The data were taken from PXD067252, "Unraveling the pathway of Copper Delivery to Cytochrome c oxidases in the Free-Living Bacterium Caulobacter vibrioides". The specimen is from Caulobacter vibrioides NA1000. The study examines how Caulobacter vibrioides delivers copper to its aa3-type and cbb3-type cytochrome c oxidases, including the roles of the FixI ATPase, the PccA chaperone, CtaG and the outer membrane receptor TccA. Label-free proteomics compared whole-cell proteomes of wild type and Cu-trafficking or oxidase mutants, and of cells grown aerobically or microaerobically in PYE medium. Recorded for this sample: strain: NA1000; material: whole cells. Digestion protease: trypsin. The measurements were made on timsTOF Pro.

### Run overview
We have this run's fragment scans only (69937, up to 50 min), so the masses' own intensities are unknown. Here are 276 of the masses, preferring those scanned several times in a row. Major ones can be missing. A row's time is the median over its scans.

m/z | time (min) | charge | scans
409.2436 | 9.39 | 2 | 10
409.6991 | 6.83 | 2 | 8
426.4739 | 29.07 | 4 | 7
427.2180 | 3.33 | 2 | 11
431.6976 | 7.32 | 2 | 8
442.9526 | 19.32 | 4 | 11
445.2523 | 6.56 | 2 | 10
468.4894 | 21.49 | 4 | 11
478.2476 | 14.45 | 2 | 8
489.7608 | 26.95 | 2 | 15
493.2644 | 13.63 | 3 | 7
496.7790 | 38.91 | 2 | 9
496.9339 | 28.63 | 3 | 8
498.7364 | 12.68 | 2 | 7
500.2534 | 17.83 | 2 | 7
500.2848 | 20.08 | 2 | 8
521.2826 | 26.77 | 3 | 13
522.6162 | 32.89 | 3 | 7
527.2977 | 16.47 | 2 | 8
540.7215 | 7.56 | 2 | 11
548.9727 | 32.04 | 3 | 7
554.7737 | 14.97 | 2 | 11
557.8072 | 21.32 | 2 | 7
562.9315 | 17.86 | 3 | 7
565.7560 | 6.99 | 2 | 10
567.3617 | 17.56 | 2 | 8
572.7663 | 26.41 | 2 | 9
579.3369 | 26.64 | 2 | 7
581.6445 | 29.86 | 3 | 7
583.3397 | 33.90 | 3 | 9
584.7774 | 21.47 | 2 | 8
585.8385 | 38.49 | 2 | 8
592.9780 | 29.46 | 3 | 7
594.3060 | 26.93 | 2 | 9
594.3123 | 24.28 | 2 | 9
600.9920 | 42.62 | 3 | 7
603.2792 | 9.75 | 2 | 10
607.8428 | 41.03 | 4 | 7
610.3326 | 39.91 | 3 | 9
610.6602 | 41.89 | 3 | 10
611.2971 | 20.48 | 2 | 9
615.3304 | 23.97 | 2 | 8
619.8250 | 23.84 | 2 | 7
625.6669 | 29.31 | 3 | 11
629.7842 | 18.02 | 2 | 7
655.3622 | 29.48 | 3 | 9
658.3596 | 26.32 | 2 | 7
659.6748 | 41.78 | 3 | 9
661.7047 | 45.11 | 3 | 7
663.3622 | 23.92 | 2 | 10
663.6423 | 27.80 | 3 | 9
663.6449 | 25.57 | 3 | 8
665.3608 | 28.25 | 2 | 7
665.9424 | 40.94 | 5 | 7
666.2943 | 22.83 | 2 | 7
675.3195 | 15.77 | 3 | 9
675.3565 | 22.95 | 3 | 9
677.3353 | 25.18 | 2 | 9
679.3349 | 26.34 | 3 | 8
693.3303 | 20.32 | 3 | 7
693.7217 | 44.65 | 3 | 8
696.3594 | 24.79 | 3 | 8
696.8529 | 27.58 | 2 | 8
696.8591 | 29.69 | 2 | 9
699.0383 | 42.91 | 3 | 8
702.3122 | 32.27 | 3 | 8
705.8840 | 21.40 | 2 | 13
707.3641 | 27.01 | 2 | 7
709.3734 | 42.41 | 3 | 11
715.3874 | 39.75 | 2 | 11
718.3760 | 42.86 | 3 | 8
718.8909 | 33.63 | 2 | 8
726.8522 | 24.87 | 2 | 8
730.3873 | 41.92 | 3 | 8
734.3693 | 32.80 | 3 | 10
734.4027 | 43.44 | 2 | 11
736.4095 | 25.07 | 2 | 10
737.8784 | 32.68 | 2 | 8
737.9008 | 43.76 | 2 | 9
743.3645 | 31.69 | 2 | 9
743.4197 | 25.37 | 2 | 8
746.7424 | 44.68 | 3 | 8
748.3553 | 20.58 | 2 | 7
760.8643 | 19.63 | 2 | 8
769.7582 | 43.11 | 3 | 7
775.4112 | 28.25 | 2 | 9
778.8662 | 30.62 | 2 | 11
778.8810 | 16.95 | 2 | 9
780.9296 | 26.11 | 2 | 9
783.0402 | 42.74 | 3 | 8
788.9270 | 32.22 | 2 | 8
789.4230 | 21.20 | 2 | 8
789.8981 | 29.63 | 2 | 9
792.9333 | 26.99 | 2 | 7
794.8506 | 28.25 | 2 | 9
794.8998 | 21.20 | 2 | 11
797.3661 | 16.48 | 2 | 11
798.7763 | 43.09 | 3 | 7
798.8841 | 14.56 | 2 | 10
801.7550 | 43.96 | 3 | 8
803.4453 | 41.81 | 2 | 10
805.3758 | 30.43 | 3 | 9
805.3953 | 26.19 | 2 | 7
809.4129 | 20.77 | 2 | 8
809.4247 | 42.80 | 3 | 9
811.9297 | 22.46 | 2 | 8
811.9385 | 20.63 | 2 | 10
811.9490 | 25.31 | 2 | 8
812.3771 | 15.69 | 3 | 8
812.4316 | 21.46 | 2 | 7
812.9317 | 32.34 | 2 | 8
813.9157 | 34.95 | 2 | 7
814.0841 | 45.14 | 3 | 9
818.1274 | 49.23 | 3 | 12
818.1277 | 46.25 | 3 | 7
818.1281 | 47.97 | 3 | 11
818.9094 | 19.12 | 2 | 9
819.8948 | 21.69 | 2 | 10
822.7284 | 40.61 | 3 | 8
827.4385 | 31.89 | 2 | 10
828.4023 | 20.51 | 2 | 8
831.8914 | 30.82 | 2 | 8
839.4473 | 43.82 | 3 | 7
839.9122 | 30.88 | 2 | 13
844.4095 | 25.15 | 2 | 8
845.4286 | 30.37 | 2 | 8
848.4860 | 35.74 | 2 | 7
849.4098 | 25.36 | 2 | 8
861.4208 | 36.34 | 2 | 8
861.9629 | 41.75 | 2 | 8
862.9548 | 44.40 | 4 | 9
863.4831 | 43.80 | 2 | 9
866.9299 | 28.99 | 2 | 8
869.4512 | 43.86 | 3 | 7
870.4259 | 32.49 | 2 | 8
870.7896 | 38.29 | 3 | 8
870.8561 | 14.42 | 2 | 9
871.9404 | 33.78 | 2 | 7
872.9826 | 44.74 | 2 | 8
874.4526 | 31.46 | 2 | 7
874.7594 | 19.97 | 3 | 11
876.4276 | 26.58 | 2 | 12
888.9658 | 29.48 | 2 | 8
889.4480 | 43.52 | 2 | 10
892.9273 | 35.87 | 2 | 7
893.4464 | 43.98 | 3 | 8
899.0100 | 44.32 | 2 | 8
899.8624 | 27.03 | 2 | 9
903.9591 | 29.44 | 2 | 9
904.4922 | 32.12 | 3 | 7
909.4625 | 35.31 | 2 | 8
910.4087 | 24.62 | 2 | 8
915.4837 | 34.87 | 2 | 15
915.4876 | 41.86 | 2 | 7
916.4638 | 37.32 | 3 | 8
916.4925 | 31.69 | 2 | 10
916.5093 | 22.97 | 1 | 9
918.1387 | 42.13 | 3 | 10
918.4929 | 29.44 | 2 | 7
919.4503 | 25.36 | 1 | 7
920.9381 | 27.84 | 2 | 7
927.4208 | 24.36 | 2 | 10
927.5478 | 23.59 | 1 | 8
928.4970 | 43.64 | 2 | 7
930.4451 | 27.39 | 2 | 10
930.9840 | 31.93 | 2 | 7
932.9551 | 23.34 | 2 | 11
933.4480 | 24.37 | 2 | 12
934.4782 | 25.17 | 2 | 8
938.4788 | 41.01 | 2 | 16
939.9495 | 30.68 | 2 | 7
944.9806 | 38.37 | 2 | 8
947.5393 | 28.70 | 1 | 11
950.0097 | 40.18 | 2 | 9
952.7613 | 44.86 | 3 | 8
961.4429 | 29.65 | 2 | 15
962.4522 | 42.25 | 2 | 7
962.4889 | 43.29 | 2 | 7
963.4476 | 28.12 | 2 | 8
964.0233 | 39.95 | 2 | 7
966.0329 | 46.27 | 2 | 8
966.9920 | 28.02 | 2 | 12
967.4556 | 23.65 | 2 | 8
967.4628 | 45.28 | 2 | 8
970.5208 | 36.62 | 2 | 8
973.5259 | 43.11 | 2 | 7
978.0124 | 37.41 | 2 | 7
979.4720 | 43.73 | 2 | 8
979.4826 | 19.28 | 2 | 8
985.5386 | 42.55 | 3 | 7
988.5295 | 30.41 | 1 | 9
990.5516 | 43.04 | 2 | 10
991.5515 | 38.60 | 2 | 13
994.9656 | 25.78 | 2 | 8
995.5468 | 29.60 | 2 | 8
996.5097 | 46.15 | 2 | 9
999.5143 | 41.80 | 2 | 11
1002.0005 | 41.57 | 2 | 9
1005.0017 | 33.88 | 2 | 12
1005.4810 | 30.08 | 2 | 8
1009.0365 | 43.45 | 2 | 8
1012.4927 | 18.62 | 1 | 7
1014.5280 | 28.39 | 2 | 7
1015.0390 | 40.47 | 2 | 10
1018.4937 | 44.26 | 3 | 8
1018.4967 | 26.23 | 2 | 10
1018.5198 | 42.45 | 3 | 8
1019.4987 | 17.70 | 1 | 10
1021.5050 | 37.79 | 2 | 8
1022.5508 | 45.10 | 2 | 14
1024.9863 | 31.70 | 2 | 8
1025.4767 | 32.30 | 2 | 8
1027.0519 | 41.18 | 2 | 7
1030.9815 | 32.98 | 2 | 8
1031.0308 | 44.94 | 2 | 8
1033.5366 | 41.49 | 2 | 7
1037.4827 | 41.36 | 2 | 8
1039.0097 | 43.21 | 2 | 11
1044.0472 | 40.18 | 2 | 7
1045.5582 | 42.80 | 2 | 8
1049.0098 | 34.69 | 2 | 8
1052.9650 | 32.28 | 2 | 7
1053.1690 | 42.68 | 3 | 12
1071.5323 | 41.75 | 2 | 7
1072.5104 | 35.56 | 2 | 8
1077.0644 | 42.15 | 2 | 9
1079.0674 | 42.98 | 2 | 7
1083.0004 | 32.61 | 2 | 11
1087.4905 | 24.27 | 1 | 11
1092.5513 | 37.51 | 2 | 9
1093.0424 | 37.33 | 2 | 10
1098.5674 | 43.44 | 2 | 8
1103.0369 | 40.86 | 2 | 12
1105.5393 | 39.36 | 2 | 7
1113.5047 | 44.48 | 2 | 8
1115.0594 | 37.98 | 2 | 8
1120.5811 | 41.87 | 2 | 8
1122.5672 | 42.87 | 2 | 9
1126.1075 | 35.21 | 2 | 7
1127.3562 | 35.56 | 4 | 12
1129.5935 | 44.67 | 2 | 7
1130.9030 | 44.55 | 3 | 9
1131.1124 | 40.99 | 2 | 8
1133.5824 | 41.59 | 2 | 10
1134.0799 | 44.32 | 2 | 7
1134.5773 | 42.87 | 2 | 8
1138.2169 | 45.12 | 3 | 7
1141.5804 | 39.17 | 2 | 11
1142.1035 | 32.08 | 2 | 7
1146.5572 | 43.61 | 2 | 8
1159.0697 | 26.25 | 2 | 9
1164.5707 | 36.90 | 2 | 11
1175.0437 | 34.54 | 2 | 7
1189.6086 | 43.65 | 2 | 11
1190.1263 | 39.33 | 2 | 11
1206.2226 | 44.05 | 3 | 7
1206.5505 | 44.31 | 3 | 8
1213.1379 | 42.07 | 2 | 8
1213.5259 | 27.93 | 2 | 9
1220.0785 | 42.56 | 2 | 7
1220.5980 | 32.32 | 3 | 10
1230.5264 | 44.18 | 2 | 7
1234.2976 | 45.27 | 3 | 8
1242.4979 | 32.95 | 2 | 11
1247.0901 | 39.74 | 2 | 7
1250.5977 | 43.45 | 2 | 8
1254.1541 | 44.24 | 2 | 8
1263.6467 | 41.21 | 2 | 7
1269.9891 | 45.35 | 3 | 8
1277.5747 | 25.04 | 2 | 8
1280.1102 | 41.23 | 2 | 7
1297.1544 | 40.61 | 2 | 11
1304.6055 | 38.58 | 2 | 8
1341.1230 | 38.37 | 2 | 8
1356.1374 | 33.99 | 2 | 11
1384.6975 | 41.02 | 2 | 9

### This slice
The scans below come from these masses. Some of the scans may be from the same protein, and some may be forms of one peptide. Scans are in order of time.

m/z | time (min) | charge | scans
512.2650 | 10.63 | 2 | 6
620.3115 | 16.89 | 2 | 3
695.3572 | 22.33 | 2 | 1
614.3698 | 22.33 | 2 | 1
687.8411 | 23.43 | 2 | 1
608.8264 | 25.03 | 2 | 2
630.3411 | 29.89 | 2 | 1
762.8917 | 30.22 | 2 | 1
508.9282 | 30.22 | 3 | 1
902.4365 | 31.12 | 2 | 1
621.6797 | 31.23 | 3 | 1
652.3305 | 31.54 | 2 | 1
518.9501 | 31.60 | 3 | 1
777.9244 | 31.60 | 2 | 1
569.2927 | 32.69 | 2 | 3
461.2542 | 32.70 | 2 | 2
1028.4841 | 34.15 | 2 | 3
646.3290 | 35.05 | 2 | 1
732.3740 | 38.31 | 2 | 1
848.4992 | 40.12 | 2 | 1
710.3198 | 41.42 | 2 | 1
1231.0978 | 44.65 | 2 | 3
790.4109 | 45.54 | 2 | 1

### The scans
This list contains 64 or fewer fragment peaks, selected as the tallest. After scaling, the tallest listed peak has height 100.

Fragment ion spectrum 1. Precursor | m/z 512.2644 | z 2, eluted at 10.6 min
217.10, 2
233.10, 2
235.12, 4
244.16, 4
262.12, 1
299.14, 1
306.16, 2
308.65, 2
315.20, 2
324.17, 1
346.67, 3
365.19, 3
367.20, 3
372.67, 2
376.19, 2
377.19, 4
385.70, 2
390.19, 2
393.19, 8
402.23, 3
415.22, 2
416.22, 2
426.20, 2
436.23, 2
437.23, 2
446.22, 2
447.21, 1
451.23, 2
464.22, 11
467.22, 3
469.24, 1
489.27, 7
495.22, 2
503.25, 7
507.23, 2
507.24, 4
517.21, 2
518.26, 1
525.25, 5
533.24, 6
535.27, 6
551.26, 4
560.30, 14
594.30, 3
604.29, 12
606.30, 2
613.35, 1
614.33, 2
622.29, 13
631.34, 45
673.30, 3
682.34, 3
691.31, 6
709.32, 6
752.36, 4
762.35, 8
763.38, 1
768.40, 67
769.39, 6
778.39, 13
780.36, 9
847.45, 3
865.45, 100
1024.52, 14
Fragment annotation: {"244.16": "y2", "315.20": "y3", "402.23": "y4", "489.27": "y5", "560.30": "y6", "631.34": "y7", "768.40": "y8", "865.45": "y9", "393.19": "b4", "464.22": "b5", "535.27": "b6", "622.29": "b7", "709.32": "b8", "780.36": "b9", "376.19": "y8-NH3^2", "847.45": "y9-H2O", "446.22": "b5-H2O", "604.29": "b7-H2O", "691.31": "b8-H2O", "762.35": "b9-H2O", "365.19": "a4", "436.23": "a5", "594.30": "a7", "752.36": "a9", "503.25": "precursor-H2O^2", "377.19": "int APHA", "551.26": "int PHAASS"}
Call: SAPHAASSAPK
Chance of being right: 99%

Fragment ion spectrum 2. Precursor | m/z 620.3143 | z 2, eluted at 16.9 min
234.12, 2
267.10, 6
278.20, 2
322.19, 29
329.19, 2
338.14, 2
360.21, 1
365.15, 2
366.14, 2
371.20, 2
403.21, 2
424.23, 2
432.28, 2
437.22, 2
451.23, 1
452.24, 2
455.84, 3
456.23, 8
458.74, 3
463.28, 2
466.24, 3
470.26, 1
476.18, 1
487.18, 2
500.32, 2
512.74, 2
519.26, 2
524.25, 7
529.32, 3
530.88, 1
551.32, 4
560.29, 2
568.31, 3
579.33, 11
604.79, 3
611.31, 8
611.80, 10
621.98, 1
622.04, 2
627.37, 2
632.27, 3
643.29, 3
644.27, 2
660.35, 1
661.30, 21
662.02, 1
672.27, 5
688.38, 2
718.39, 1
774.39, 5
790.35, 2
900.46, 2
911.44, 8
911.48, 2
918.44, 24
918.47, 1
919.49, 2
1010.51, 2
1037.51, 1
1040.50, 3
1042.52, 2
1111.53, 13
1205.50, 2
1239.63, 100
Fragment annotation: {"322.19": "y2", "437.22": "y3", "524.25": "y4", "661.30": "y5", "774.39": "y6", "911.44": "y7", "456.23": "y7^2", "1040.50": "y8", "1111.53": "y9", "329.19": "b3", "466.24": "b4", "579.33": "b5", "918.44": "b8", "643.29": "y5-H2O", "644.27": "y5-NH3", "611.31": "precursor-H2O^2", "611.80": "precursor-NH3^2", "1239.63": "precursor", "451.23": "int AEHL"}
Call: KAEHLHSDFR
Chance of being right: 99%

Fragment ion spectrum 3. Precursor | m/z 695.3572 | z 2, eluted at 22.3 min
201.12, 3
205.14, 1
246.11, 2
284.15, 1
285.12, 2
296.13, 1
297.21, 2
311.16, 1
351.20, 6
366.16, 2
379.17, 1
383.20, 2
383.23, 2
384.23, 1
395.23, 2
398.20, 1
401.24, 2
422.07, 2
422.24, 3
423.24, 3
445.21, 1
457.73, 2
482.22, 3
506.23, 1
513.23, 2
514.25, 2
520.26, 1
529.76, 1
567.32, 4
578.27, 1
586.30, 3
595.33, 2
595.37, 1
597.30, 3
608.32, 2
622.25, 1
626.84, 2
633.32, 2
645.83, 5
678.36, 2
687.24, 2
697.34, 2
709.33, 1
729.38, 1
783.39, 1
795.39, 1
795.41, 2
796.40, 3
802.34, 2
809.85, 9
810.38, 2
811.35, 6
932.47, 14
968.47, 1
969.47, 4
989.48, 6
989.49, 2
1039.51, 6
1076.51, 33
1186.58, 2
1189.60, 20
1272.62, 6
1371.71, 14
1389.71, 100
Fragment annotation: {"351.20": "y3", "422.24": "y4", "795.41": "y8", "398.20": "y8^2", "932.47": "y9", "989.48": "y10", "1076.51": "y11", "1189.60": "y12", "645.83": "y13^2", "201.12": "b2", "401.24": "b4", "595.33": "b6", "783.39": "b8", "968.47": "b10", "1039.51": "b11", "520.26": "b11^2", "1186.58": "b12", "457.73": "y9-H2O^2", "529.76": "y11-H2O^2", "586.30": "y12-H2O^2", "1272.62": "y13-H2O", "383.23": "b4-H2O", "678.36": "b7-H2O", "383.20": "b8-H2O^2", "1389.71": "precursor"}
Call: VTISGHTSANAFGK
Chance of being right: 99%

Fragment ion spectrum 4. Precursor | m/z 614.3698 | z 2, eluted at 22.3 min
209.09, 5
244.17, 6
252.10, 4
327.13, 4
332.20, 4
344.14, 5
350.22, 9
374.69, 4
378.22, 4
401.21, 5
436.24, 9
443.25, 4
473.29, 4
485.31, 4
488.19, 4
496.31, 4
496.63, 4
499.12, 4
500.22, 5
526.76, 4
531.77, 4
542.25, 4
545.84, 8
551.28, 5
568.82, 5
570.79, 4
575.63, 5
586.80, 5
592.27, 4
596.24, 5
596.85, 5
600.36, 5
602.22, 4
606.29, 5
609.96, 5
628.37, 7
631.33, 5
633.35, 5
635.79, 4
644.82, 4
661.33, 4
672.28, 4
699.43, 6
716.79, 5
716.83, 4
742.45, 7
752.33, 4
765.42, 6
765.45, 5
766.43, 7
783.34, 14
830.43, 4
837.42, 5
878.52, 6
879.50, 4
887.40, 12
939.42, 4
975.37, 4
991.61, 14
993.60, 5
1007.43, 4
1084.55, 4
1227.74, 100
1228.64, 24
Fragment annotation: {"401.21": "y3", "628.37": "y5", "765.45": "y6", "878.52": "y7", "991.61": "y8", "496.31": "y8^2", "545.84": "y9^2", "350.22": "b3", "600.36": "b5", "699.43": "b6", "1227.74": "precursor"}
Call: HVLLHVKPER
Chance of being right: 99%

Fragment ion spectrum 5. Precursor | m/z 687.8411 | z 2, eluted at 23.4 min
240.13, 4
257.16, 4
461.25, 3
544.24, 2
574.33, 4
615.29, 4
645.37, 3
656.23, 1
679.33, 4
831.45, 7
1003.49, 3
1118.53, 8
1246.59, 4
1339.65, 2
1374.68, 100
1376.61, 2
Fragment annotation: {"461.25": "y4", "574.33": "y5", "645.37": "y6", "831.45": "y7", "1003.49": "y9", "1118.53": "y10", "1246.59": "y11", "257.16": "b2", "544.24": "b5", "615.29": "y11-NH3^2", "240.13": "b2-NH3", "679.33": "precursor-NH3^2", "1374.68": "precursor"}
Call: KQDGDWALSAQR
Chance of being right: 99%

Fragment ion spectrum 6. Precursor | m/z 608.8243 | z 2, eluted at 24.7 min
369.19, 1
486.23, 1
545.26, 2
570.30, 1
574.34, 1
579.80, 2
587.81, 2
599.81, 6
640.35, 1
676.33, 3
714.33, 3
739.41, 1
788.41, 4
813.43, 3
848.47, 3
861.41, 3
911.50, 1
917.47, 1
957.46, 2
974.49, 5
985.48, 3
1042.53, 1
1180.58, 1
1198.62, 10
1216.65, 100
Fragment annotation: {"848.47": "y8", "369.19": "b3", "640.35": "b6", "739.41": "b7", "911.50": "b9", "1042.53": "b10", "1216.65": "precursor"}
Call: RPDGTLVTAMR
Chance of being right: 85%

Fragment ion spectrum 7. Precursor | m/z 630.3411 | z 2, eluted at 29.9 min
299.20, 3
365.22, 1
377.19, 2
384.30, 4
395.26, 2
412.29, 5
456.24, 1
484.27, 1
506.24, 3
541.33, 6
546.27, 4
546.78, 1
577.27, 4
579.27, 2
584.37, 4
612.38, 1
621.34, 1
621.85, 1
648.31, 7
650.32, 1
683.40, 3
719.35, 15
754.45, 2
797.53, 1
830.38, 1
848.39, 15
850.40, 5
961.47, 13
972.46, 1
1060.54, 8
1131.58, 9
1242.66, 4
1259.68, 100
Fragment annotation: {"377.19": "y3", "506.24": "y4", "577.27": "y5", "648.31": "y6", "719.35": "y7", "848.39": "y8", "961.47": "y9", "1060.54": "y10", "1131.58": "y11", "299.20": "b3", "412.29": "b4", "541.33": "b5", "612.38": "b6", "683.40": "b7", "754.45": "b8", "830.38": "y8-H2O", "395.26": "b4-NH3", "384.30": "a4", "584.37": "a6", "621.34": "precursor-H2O^2", "1259.68": "precursor"}
Call: KAVLEAAAEAMR
Chance of being right: 99%

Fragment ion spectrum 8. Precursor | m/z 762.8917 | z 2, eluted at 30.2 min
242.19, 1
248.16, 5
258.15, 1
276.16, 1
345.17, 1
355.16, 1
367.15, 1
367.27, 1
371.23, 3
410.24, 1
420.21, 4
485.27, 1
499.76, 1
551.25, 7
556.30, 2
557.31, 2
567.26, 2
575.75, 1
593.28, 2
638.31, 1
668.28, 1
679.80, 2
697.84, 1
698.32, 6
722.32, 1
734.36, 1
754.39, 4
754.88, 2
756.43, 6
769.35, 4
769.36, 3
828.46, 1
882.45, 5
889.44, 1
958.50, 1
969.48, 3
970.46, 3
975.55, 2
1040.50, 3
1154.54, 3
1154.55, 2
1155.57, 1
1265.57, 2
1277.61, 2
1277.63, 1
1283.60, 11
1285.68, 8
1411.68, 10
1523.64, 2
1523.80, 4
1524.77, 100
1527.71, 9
Fragment annotation: {"248.16": "y2", "420.21": "y4", "551.25": "y5", "698.32": "y6", "769.36": "y7", "882.45": "y8", "969.48": "y9", "1040.50": "y10", "1154.55": "y11", "1283.60": "y12", "1411.68": "y13", "242.19": "b2", "371.23": "b3", "485.27": "b4", "556.30": "b5", "756.43": "b7", "1277.61": "b12", "1265.57": "y12-H2O", "697.84": "y13-NH3^2", "1524.77": "precursor"}
Call: LKENASIAFMGDTK
Chance of being right: 99%

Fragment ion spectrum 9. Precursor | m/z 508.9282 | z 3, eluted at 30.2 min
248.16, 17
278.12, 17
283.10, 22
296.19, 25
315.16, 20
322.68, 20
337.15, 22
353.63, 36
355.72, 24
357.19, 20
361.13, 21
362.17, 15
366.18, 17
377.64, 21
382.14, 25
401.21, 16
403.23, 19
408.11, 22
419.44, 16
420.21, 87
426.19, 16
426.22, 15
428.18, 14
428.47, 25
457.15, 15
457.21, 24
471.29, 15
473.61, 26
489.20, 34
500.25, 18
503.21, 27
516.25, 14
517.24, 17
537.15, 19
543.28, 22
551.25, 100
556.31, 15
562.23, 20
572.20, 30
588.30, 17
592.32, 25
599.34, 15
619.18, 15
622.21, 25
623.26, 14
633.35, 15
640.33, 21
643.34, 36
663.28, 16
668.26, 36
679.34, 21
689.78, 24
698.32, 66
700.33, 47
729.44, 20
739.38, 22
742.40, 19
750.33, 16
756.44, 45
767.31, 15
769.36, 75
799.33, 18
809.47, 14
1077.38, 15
The same neutral mass as scan 8, at another charge and at about the same time. Shared peaks include that scan's b5, b7, y2, y4, y5, y6 and y7.
Fragment annotation: {"248.16": "y2", "420.21": "y4", "551.25": "y5", "698.32": "y6", "769.36": "y7", "556.31": "b5", "643.34": "b6", "756.44": "b7"}
Call: LKENASIAFMGDTK
Chance of being right: 99%

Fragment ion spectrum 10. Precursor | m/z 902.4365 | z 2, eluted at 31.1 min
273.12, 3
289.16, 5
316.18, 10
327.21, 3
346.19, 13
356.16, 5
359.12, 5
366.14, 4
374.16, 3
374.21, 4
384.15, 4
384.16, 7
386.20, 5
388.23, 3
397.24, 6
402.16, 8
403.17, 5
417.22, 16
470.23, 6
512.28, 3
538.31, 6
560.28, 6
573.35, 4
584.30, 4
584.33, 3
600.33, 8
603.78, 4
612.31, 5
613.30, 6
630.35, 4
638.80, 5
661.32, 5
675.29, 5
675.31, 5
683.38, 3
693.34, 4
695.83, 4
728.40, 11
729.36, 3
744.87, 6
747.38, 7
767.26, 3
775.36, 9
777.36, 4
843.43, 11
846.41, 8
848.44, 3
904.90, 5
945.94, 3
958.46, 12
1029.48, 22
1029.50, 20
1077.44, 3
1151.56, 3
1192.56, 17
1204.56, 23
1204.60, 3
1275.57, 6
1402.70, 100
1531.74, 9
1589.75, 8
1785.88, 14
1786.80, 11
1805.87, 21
Fragment annotation: {"289.16": "y2", "346.19": "y3", "417.22": "y4", "728.40": "y7", "843.43": "y8", "958.46": "y9", "1029.50": "y10", "1192.56": "y11", "1402.70": "y13", "1531.74": "y14", "273.12": "b3", "402.16": "b4", "775.36": "b7", "846.41": "b8", "693.34": "y13-NH3^2", "384.16": "b4-H2O"}
Call: ANSEPLYADDPTLAGNR
Chance of being right: 90%
Apparently also in the isolation window: TLTVNAPM[Oxidation]NSEELVNR, charge 2, m/z 902.45; its peaks: b3 316.18, y3 388.23, b6 600.33, y10 1204.56, y14 1589.75

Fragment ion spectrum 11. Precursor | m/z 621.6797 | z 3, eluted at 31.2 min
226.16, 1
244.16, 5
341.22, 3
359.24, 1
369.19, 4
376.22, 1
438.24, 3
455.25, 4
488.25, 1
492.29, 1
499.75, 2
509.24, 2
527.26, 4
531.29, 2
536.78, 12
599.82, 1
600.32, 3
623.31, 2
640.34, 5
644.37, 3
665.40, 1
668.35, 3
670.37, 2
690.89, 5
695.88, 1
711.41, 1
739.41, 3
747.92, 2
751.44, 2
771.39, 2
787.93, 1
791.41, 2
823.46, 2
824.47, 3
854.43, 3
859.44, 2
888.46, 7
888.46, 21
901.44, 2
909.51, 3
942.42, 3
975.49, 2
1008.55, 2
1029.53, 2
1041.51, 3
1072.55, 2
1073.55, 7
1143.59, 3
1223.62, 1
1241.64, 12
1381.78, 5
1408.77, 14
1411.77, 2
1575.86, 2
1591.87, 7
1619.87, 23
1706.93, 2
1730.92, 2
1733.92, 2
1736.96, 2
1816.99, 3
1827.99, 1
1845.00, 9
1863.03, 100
Relative to scan 6, the neutral mass is about 646.38 Da heavier. Shared peaks include that scan's b3, b6 and b7.
Fragment annotation: {"244.16": "y2", "455.25": "y4", "665.40": "y6", "747.92": "y14^2", "1706.93": "y16", "369.19": "b3", "527.26": "b5", "640.34": "b6", "739.41": "b7", "599.82": "b11^2", "1408.77": "b13", "1619.87": "b15", "226.16": "y2-H2O", "438.24": "y4-NH3", "1591.87": "y15-H2O", "509.24": "b5-H2O", "623.31": "b6-NH3", "695.88": "b13-H2O^2", "711.41": "a7", "1863.03": "precursor"}
Call: RPDGTLVTAMRPIPNPK
Chance of being right: 99%
Apparently also in the isolation window: VAPSPM[Oxidation]IGDLAR, charge 2, m/z 621.83; its peaks: y3 359.24, y5 531.29, y6 644.37, y7 791.41, y8 888.46, y9 975.49, y10 1072.55

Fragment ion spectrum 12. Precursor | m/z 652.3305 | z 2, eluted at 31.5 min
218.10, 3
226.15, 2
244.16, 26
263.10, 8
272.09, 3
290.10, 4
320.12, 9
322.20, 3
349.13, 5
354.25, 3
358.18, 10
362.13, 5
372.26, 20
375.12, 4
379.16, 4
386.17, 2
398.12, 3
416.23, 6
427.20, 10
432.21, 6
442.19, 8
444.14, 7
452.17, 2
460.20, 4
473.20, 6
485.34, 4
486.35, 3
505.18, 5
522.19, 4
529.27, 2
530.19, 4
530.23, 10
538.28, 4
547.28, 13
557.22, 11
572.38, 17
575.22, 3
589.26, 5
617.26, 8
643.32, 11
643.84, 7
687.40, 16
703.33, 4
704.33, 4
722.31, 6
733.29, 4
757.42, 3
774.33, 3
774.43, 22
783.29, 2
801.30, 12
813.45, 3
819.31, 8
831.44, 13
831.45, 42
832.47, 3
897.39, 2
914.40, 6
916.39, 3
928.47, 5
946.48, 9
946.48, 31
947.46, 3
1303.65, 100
Fragment annotation: {"244.16": "y2", "372.26": "y3", "485.34": "y4", "572.38": "y5", "687.40": "y6", "774.43": "y7", "831.45": "y8", "416.23": "y8^2", "946.48": "y9", "547.28": "y10^2", "358.18": "b3", "473.20": "b4", "530.23": "b5", "617.26": "b6", "819.31": "b8", "226.15": "y2-H2O", "354.25": "y3-H2O", "757.42": "y7-NH3", "813.45": "y8-H2O", "928.47": "y9-H2O", "538.28": "y10-H2O^2", "801.30": "b8-H2O", "914.40": "b9-H2O", "589.26": "a6", "643.32": "precursor-H2O^2", "1303.65": "precursor", "263.10": "int FD", "272.09": "int SDS-H2O", "290.10": "int SDS", "320.12": "int FDG"}
Call: [Gln->pyro-Glu]-QVFDGSDSLKPK
Chance of being right: 99%

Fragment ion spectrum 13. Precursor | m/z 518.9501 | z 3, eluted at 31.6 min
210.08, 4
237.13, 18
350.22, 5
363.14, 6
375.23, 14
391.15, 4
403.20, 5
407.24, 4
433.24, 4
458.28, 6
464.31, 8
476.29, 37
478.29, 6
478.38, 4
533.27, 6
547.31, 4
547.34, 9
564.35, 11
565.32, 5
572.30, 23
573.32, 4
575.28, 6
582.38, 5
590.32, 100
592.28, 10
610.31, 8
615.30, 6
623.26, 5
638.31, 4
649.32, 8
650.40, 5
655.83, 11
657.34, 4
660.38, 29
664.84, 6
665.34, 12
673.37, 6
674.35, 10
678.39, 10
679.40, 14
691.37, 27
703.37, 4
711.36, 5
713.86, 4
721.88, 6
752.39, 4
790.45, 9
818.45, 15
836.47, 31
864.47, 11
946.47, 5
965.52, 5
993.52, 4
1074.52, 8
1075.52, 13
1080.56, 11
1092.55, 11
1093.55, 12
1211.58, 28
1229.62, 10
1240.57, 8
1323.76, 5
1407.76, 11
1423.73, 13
Fragment annotation: {"375.23": "y3", "476.29": "y4", "590.32": "y5", "691.37": "y6", "1092.55": "y9", "1229.62": "y10", "615.30": "y10^2", "664.84": "y11^2", "564.35": "b5", "678.39": "b6", "864.47": "b7", "965.52": "b8", "458.28": "y4-H2O", "673.37": "y6-H2O", "674.35": "y6-NH3", "1074.52": "y9-H2O", "1075.52": "y9-NH3", "1211.58": "y10-H2O", "655.83": "y11-H2O^2", "1423.73": "y12-H2O", "660.38": "b6-H2O", "650.40": "a6", "836.47": "a7", "237.13": "int VH", "350.22": "int IVH", "1093.55": "y9 isotope"}
Call: IIVHTNWTNTISR
Chance of being right: 99%

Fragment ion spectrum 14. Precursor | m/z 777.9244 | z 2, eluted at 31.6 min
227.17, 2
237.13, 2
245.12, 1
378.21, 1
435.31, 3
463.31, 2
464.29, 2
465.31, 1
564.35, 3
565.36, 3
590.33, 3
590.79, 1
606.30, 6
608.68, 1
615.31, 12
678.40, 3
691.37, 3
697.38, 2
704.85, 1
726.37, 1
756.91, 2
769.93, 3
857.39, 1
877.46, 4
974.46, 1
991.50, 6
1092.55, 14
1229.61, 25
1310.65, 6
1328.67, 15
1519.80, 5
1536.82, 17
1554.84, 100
Same neutral mass as scan 13, in a different charge state and at about the same time. The peaks in common include that scan's b5, b6, y5, y6, y9, y10 and y10^2.
Fragment annotation: {"590.33": "y5", "691.37": "y6", "877.46": "y7", "991.50": "y8", "1092.55": "y9", "1229.61": "y10", "615.31": "y10^2", "1328.67": "y11", "227.17": "b2", "463.31": "b4", "564.35": "b5", "678.40": "b6", "245.12": "y2-NH3", "974.46": "y8-NH3", "606.30": "y10-H2O^2", "1310.65": "y11-H2O", "435.31": "a4", "1554.84": "precursor", "237.13": "int VH"}
Call: IIVHTNWTNTISR
Chance of being right: 99%

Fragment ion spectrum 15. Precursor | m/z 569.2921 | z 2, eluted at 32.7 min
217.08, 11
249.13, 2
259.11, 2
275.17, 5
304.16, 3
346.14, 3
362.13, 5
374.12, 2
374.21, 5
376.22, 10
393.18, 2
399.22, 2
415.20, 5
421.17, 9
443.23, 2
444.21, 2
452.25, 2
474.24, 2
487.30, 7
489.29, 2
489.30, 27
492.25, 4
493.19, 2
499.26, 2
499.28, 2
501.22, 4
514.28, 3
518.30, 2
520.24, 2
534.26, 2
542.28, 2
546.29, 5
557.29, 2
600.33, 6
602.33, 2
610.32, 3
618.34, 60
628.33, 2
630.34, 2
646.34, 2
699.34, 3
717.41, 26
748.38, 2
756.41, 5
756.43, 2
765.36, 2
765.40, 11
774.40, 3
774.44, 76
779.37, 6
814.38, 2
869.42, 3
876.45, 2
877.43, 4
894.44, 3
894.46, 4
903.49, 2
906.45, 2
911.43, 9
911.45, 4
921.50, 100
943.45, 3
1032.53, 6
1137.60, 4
Fragment annotation: {"275.17": "y3", "376.22": "y4", "489.30": "y5", "618.34": "y6", "717.41": "y7", "774.44": "y8", "921.50": "y9", "217.08": "b2", "421.17": "b4", "520.24": "b5", "600.33": "y6-H2O", "756.43": "y8-H2O", "903.49": "y9-H2O", "452.25": "y9-H2O^2", "1032.53": "y10-H2O", "346.14": "b3-H2O", "304.16": "int FGV", "399.22": "int GVEL"}
Call: SEFGVELTGAK
Chance of being right: 99%

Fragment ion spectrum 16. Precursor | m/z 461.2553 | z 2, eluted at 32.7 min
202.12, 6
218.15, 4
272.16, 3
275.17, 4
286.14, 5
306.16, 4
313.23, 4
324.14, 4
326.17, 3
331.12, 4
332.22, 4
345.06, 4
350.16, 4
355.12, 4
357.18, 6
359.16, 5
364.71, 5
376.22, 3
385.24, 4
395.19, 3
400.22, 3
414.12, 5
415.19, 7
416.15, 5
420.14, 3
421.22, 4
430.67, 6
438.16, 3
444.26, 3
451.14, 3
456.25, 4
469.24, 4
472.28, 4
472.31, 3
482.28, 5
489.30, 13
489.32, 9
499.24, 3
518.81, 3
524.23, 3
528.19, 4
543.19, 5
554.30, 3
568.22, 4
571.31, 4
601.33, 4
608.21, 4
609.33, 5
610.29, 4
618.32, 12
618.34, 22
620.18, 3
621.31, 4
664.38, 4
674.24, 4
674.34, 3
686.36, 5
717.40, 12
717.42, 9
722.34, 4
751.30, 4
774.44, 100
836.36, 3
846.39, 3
Compared with scan 15, the neutral mass is about 216.07 Da lighter. Shared peaks include that scan's y3, y4, y5, y6, y7 and y8.
Fragment annotation: {"218.15": "y2", "275.17": "y3", "376.22": "y4", "489.30": "y5", "618.34": "y6", "717.42": "y7", "774.44": "y8", "472.28": "y5-NH3", "686.36": "b7-H2O", "272.16": "int LTG", "286.14": "int GVE"}
Call: FGVELTGAK
Chance of being right: 99%

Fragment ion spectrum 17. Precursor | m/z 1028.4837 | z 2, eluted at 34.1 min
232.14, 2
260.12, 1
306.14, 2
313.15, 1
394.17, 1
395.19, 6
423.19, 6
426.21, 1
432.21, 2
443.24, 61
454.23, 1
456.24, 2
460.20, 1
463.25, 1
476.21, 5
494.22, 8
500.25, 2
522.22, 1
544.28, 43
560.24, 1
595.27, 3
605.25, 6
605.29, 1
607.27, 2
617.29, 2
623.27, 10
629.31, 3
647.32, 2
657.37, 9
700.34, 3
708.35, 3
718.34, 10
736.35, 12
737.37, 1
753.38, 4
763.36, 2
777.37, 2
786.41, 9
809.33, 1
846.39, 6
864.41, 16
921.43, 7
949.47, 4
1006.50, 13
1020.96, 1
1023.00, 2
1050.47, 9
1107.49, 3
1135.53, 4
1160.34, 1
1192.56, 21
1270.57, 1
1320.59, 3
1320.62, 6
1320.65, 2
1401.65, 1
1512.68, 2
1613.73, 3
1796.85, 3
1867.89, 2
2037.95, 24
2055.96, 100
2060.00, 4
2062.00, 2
Fragment annotation: {"232.14": "y2", "443.24": "y4", "544.28": "y5", "657.37": "y6", "786.41": "y7", "949.47": "y8", "1006.50": "y9", "1135.53": "y10", "1192.56": "y11", "1320.62": "y12", "1796.85": "y16", "1867.89": "y17", "260.12": "b3", "423.19": "b4", "494.22": "b5", "623.27": "b6", "736.35": "b7", "864.41": "b8", "921.43": "b9", "1050.47": "b10", "1107.49": "b11", "1270.57": "b12", "1512.68": "b14", "1613.73": "b15", "426.21": "y4-NH3", "708.35": "y13-H2O^2", "476.21": "b5-H2O", "605.25": "b6-H2O", "718.34": "b7-H2O", "846.39": "b8-H2O", "395.19": "a4", "595.27": "a6", "2055.96": "precursor", "306.14": "int AYA"}
Call: TSAYAELQGEGYEITPNGR
Chance of being right: 99%

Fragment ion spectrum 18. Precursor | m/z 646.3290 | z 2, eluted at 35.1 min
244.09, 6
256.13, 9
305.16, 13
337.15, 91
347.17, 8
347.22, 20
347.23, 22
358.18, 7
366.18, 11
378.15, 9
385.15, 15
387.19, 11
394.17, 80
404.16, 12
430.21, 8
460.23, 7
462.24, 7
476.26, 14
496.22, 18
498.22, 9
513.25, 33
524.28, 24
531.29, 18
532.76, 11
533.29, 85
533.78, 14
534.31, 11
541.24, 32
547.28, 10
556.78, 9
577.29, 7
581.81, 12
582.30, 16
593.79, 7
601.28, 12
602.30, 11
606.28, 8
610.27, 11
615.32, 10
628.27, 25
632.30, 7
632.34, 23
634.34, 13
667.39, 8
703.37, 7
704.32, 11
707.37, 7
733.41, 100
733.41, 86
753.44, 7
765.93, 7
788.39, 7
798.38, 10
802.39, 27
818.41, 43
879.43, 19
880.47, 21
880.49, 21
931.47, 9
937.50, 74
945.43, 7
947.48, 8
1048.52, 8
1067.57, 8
Fragment annotation: {"347.23": "y3", "533.29": "y5", "733.41": "y7", "880.47": "y8", "937.50": "y9", "581.81": "y11^2", "945.43": "b9", "1048.52": "y10-NH3", "524.28": "y10-H2O^2", "337.15": "b3-H2O", "394.17": "b4-H2O", "541.24": "b5-H2O", "628.27": "b6-H2O", "798.38": "b8-H2O", "387.19": "int SLGE", "430.21": "int PQGF"}
Call: EPQGFSLGEISK
Chance of being right: 99%

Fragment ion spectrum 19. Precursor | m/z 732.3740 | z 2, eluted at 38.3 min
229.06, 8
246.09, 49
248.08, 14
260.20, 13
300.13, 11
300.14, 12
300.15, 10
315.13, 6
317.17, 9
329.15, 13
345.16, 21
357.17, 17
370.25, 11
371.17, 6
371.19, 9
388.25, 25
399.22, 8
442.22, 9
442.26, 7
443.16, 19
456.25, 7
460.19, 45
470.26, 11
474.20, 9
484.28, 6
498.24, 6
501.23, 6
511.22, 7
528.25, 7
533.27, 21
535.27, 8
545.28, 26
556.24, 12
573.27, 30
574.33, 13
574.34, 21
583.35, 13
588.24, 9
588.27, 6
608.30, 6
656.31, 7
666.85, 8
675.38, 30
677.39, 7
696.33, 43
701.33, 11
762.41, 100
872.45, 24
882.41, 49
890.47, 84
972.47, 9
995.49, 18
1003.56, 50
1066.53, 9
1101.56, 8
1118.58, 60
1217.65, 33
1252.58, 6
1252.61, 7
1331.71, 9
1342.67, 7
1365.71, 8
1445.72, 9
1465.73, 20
Fragment annotation: -
Call: not identified
Part of the spectrum fits: MNVDLQSTWQLK, charge 2, m/z 731.87; its peaks: b2 246.09, y2 260.20, b3 345.16, y3 388.25, b4 460.19, b5 573.27, y4 574.33, b6 701.33, y6 762.41, y7 890.47, y8 1003.56, y9 1118.58, y10 1217.65

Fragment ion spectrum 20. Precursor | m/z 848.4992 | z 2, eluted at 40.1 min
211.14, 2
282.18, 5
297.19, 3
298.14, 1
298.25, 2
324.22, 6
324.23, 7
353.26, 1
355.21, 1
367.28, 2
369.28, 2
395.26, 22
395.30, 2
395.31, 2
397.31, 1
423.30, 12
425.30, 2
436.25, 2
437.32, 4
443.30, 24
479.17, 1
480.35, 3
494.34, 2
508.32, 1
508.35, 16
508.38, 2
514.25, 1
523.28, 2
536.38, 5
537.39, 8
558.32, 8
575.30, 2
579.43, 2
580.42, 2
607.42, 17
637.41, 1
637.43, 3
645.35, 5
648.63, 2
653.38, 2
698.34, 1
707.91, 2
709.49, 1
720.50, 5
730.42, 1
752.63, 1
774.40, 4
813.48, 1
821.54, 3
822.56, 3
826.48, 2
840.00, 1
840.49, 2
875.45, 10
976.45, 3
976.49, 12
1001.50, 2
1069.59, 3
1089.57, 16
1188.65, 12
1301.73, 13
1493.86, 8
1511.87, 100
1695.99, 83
Fragment annotation: {"443.30": "y4", "558.32": "y5", "645.35": "y6", "774.40": "y7", "875.45": "y8", "976.49": "y9", "1089.57": "y10", "1188.65": "y11", "1301.73": "y12", "707.91": "y13^2", "1511.87": "y14", "282.18": "b3", "395.26": "b4", "508.35": "b5", "607.42": "b6", "720.50": "b7", "821.54": "b8", "1493.86": "y14-H2O", "480.35": "a5", "840.00": "precursor-NH3^2", "1695.99": "precursor", "211.14": "int IP", "324.23": "int IPI", "423.30": "int PILV", "536.38": "int PILVL"}
Call: AIPILVLTTESDPAKK
Chance of being right: 99%

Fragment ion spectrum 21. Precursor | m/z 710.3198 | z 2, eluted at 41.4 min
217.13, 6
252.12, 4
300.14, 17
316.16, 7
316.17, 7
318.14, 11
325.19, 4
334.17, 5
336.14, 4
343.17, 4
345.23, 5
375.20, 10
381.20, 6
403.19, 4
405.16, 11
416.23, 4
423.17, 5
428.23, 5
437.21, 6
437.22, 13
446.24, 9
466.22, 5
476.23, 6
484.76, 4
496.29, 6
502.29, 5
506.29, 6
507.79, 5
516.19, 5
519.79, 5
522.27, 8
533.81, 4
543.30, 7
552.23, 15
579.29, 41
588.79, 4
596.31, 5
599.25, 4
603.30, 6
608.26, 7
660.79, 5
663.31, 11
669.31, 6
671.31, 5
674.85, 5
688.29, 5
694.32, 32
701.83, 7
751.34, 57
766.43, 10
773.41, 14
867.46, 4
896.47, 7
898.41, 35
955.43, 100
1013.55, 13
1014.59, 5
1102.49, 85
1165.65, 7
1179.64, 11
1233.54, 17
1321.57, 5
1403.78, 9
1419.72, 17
Fragment annotation: {"375.20": "y3", "522.27": "y4", "579.29": "y5", "694.32": "y6", "751.34": "y7", "898.41": "y8", "955.43": "y9", "1102.49": "y10", "1233.54": "y11", "660.79": "y12^2", "318.14": "b3", "669.31": "b6", "300.14": "b3-H2O", "336.14": "int MFG", "423.17": "int SMFG"}
Call: VSMFGFGDGFAER
Chance of being right: 99%

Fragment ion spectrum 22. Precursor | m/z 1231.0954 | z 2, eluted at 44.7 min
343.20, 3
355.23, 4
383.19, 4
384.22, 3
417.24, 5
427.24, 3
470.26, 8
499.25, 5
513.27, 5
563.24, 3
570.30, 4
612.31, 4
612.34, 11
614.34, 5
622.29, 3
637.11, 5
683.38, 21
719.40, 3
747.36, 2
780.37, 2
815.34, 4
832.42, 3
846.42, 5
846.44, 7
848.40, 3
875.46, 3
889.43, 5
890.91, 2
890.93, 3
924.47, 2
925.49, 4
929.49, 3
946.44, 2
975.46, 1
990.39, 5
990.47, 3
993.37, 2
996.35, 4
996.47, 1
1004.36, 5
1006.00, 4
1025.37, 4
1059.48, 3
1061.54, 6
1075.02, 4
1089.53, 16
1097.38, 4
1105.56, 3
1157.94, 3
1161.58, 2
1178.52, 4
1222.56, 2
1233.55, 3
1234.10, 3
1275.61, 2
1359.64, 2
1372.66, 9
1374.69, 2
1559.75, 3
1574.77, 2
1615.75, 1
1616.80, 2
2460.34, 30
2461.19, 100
Fragment annotation: {"417.24": "y3", "889.43": "y7", "990.47": "y8", "1275.61": "y11", "1372.66": "y12", "1615.75": "y14", "996.47": "y18^2", "470.26": "b5", "612.34": "b7", "683.38": "b8", "846.44": "b9", "1089.53": "b11", "1061.54": "a11", "1222.56": "precursor-NH3^2", "2461.19": "precursor", "383.19": "int PDGL"}
Call: LDAAVAAAYGWPDGLTDDEILER
Chance of being right: 90%

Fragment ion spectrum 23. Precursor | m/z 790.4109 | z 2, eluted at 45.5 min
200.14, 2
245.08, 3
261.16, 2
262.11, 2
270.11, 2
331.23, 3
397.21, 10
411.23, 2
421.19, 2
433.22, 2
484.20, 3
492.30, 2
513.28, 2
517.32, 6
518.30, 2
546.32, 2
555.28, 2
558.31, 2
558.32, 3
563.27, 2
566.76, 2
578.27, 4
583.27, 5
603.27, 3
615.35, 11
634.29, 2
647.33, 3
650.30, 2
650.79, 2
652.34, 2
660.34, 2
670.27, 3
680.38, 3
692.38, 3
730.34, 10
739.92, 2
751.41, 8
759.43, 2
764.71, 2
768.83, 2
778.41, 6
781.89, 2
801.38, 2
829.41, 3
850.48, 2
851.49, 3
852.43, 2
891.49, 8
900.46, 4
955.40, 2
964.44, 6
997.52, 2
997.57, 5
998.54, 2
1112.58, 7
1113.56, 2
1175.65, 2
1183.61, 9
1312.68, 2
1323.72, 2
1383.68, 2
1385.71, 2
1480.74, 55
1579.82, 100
Fragment annotation: {"331.23": "y3", "517.32": "y4", "680.38": "y5", "751.41": "y6", "850.48": "y7", "997.57": "y8", "1112.58": "y9", "1183.61": "y10", "1312.68": "y11", "1383.68": "y12", "1480.74": "y13", "397.21": "b4", "583.27": "b6", "730.34": "b7", "829.41": "b8", "900.46": "b9", "200.14": "y2-H2O", "781.89": "precursor-NH3^2", "1579.82": "precursor"}
Call: VPAEADFVAYWIAK
Chance of being right: 99%

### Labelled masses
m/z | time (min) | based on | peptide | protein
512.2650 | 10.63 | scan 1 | SAPHAASSAPK | stpX
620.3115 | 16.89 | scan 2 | KAEHLHSDFR | site-specific DNA-methyltransferase (adenine-specific) (A0A0H3C6H9)
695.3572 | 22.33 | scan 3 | VTISGHTSANAFGK | Chemotaxis motB protein (A0A0H3C8L1)
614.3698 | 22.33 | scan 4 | HVLLHVKPER | site-specific DNA-methyltransferase (adenine-specific) (A0A0H3C6H9)
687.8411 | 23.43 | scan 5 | KQDGDWALSAQR | Chemotaxis motB protein (A0A0H3C8L1)
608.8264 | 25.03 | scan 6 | RPDGTLVTAMR | stpX
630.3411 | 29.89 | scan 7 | KAVLEAAAEAMR | site-specific DNA-methyltransferase (adenine-specific) (A0A0H3C6H9)
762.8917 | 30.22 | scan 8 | LKENASIAFMGDTK | site-specific DNA-methyltransferase (adenine-specific) (A0A0H3C6H9)
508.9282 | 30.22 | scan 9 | LKENASIAFMGDTK | site-specific DNA-methyltransferase (adenine-specific) (A0A0H3C6H9)
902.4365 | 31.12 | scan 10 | ANSEPLYADDPTLAGNR | Chemotaxis motB protein (A0A0H3C8L1)
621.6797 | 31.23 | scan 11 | RPDGTLVTAMRPIPNPK | stpX
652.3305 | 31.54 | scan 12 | [Gln->pyro-Glu]-QVFDGSDSLKPK | site-specific DNA-methyltransferase (adenine-specific) (A0A0H3C6H9)
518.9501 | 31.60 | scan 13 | IIVHTNWTNTISR | site-specific DNA-methyltransferase (adenine-specific) (A0A0H3C6H9)
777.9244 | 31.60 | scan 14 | IIVHTNWTNTISR | site-specific DNA-methyltransferase (adenine-specific) (A0A0H3C6H9)
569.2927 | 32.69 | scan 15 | SEFGVELTGAK | stpX
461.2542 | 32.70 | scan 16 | FGVELTGAK | stpX
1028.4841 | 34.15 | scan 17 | TSAYAELQGEGYEITPNGR | stpX
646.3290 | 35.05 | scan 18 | EPQGFSLGEISK | stpX
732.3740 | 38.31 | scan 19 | not assigned | -
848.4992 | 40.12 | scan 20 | AIPILVLTTESDPAKK | cheYI
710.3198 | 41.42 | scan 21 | VSMFGFGDGFAER | site-specific DNA-methyltransferase (adenine-specific) (A0A0H3C6H9)
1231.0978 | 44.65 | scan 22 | LDAAVAAAYGWPDGLTDDEILER | site-specific DNA-methyltransferase (adenine-specific) (A0A0H3C6H9)
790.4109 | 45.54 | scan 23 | VPAEADFVAYWIAK | site-specific DNA-methyltransferase (adenine-specific) (A0A0H3C6H9)

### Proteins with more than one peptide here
- Scans 1, 6, 11, 15, 16, 17 and 18: 7 peptides of Stalk-specific protein X (stpX, A0A0H3C927). These scans cover residues 100-127, 260-278 and 307-329 of its 642 residues.
- Scans 2, 4, 7, 8, 9, 12, 13, 14, 21, 22 and 23: 9 peptides of site-specific DNA-methyltransferase (adenine-specific) (CCNA_00869, A0A0H3C6H9). These scans cover residues 110-122, 142-153, 351-362, 553-566, 623-635, 641-650, 662-675, 744-753 and 950-972 of its 985 residues.
- Scans 3, 5 and 10: 3 peptides of Chemotaxis motB protein (CCNA_01644, A0A0H3C8L1). These scans cover residues 215-240 and 265-281 of its 298 residues.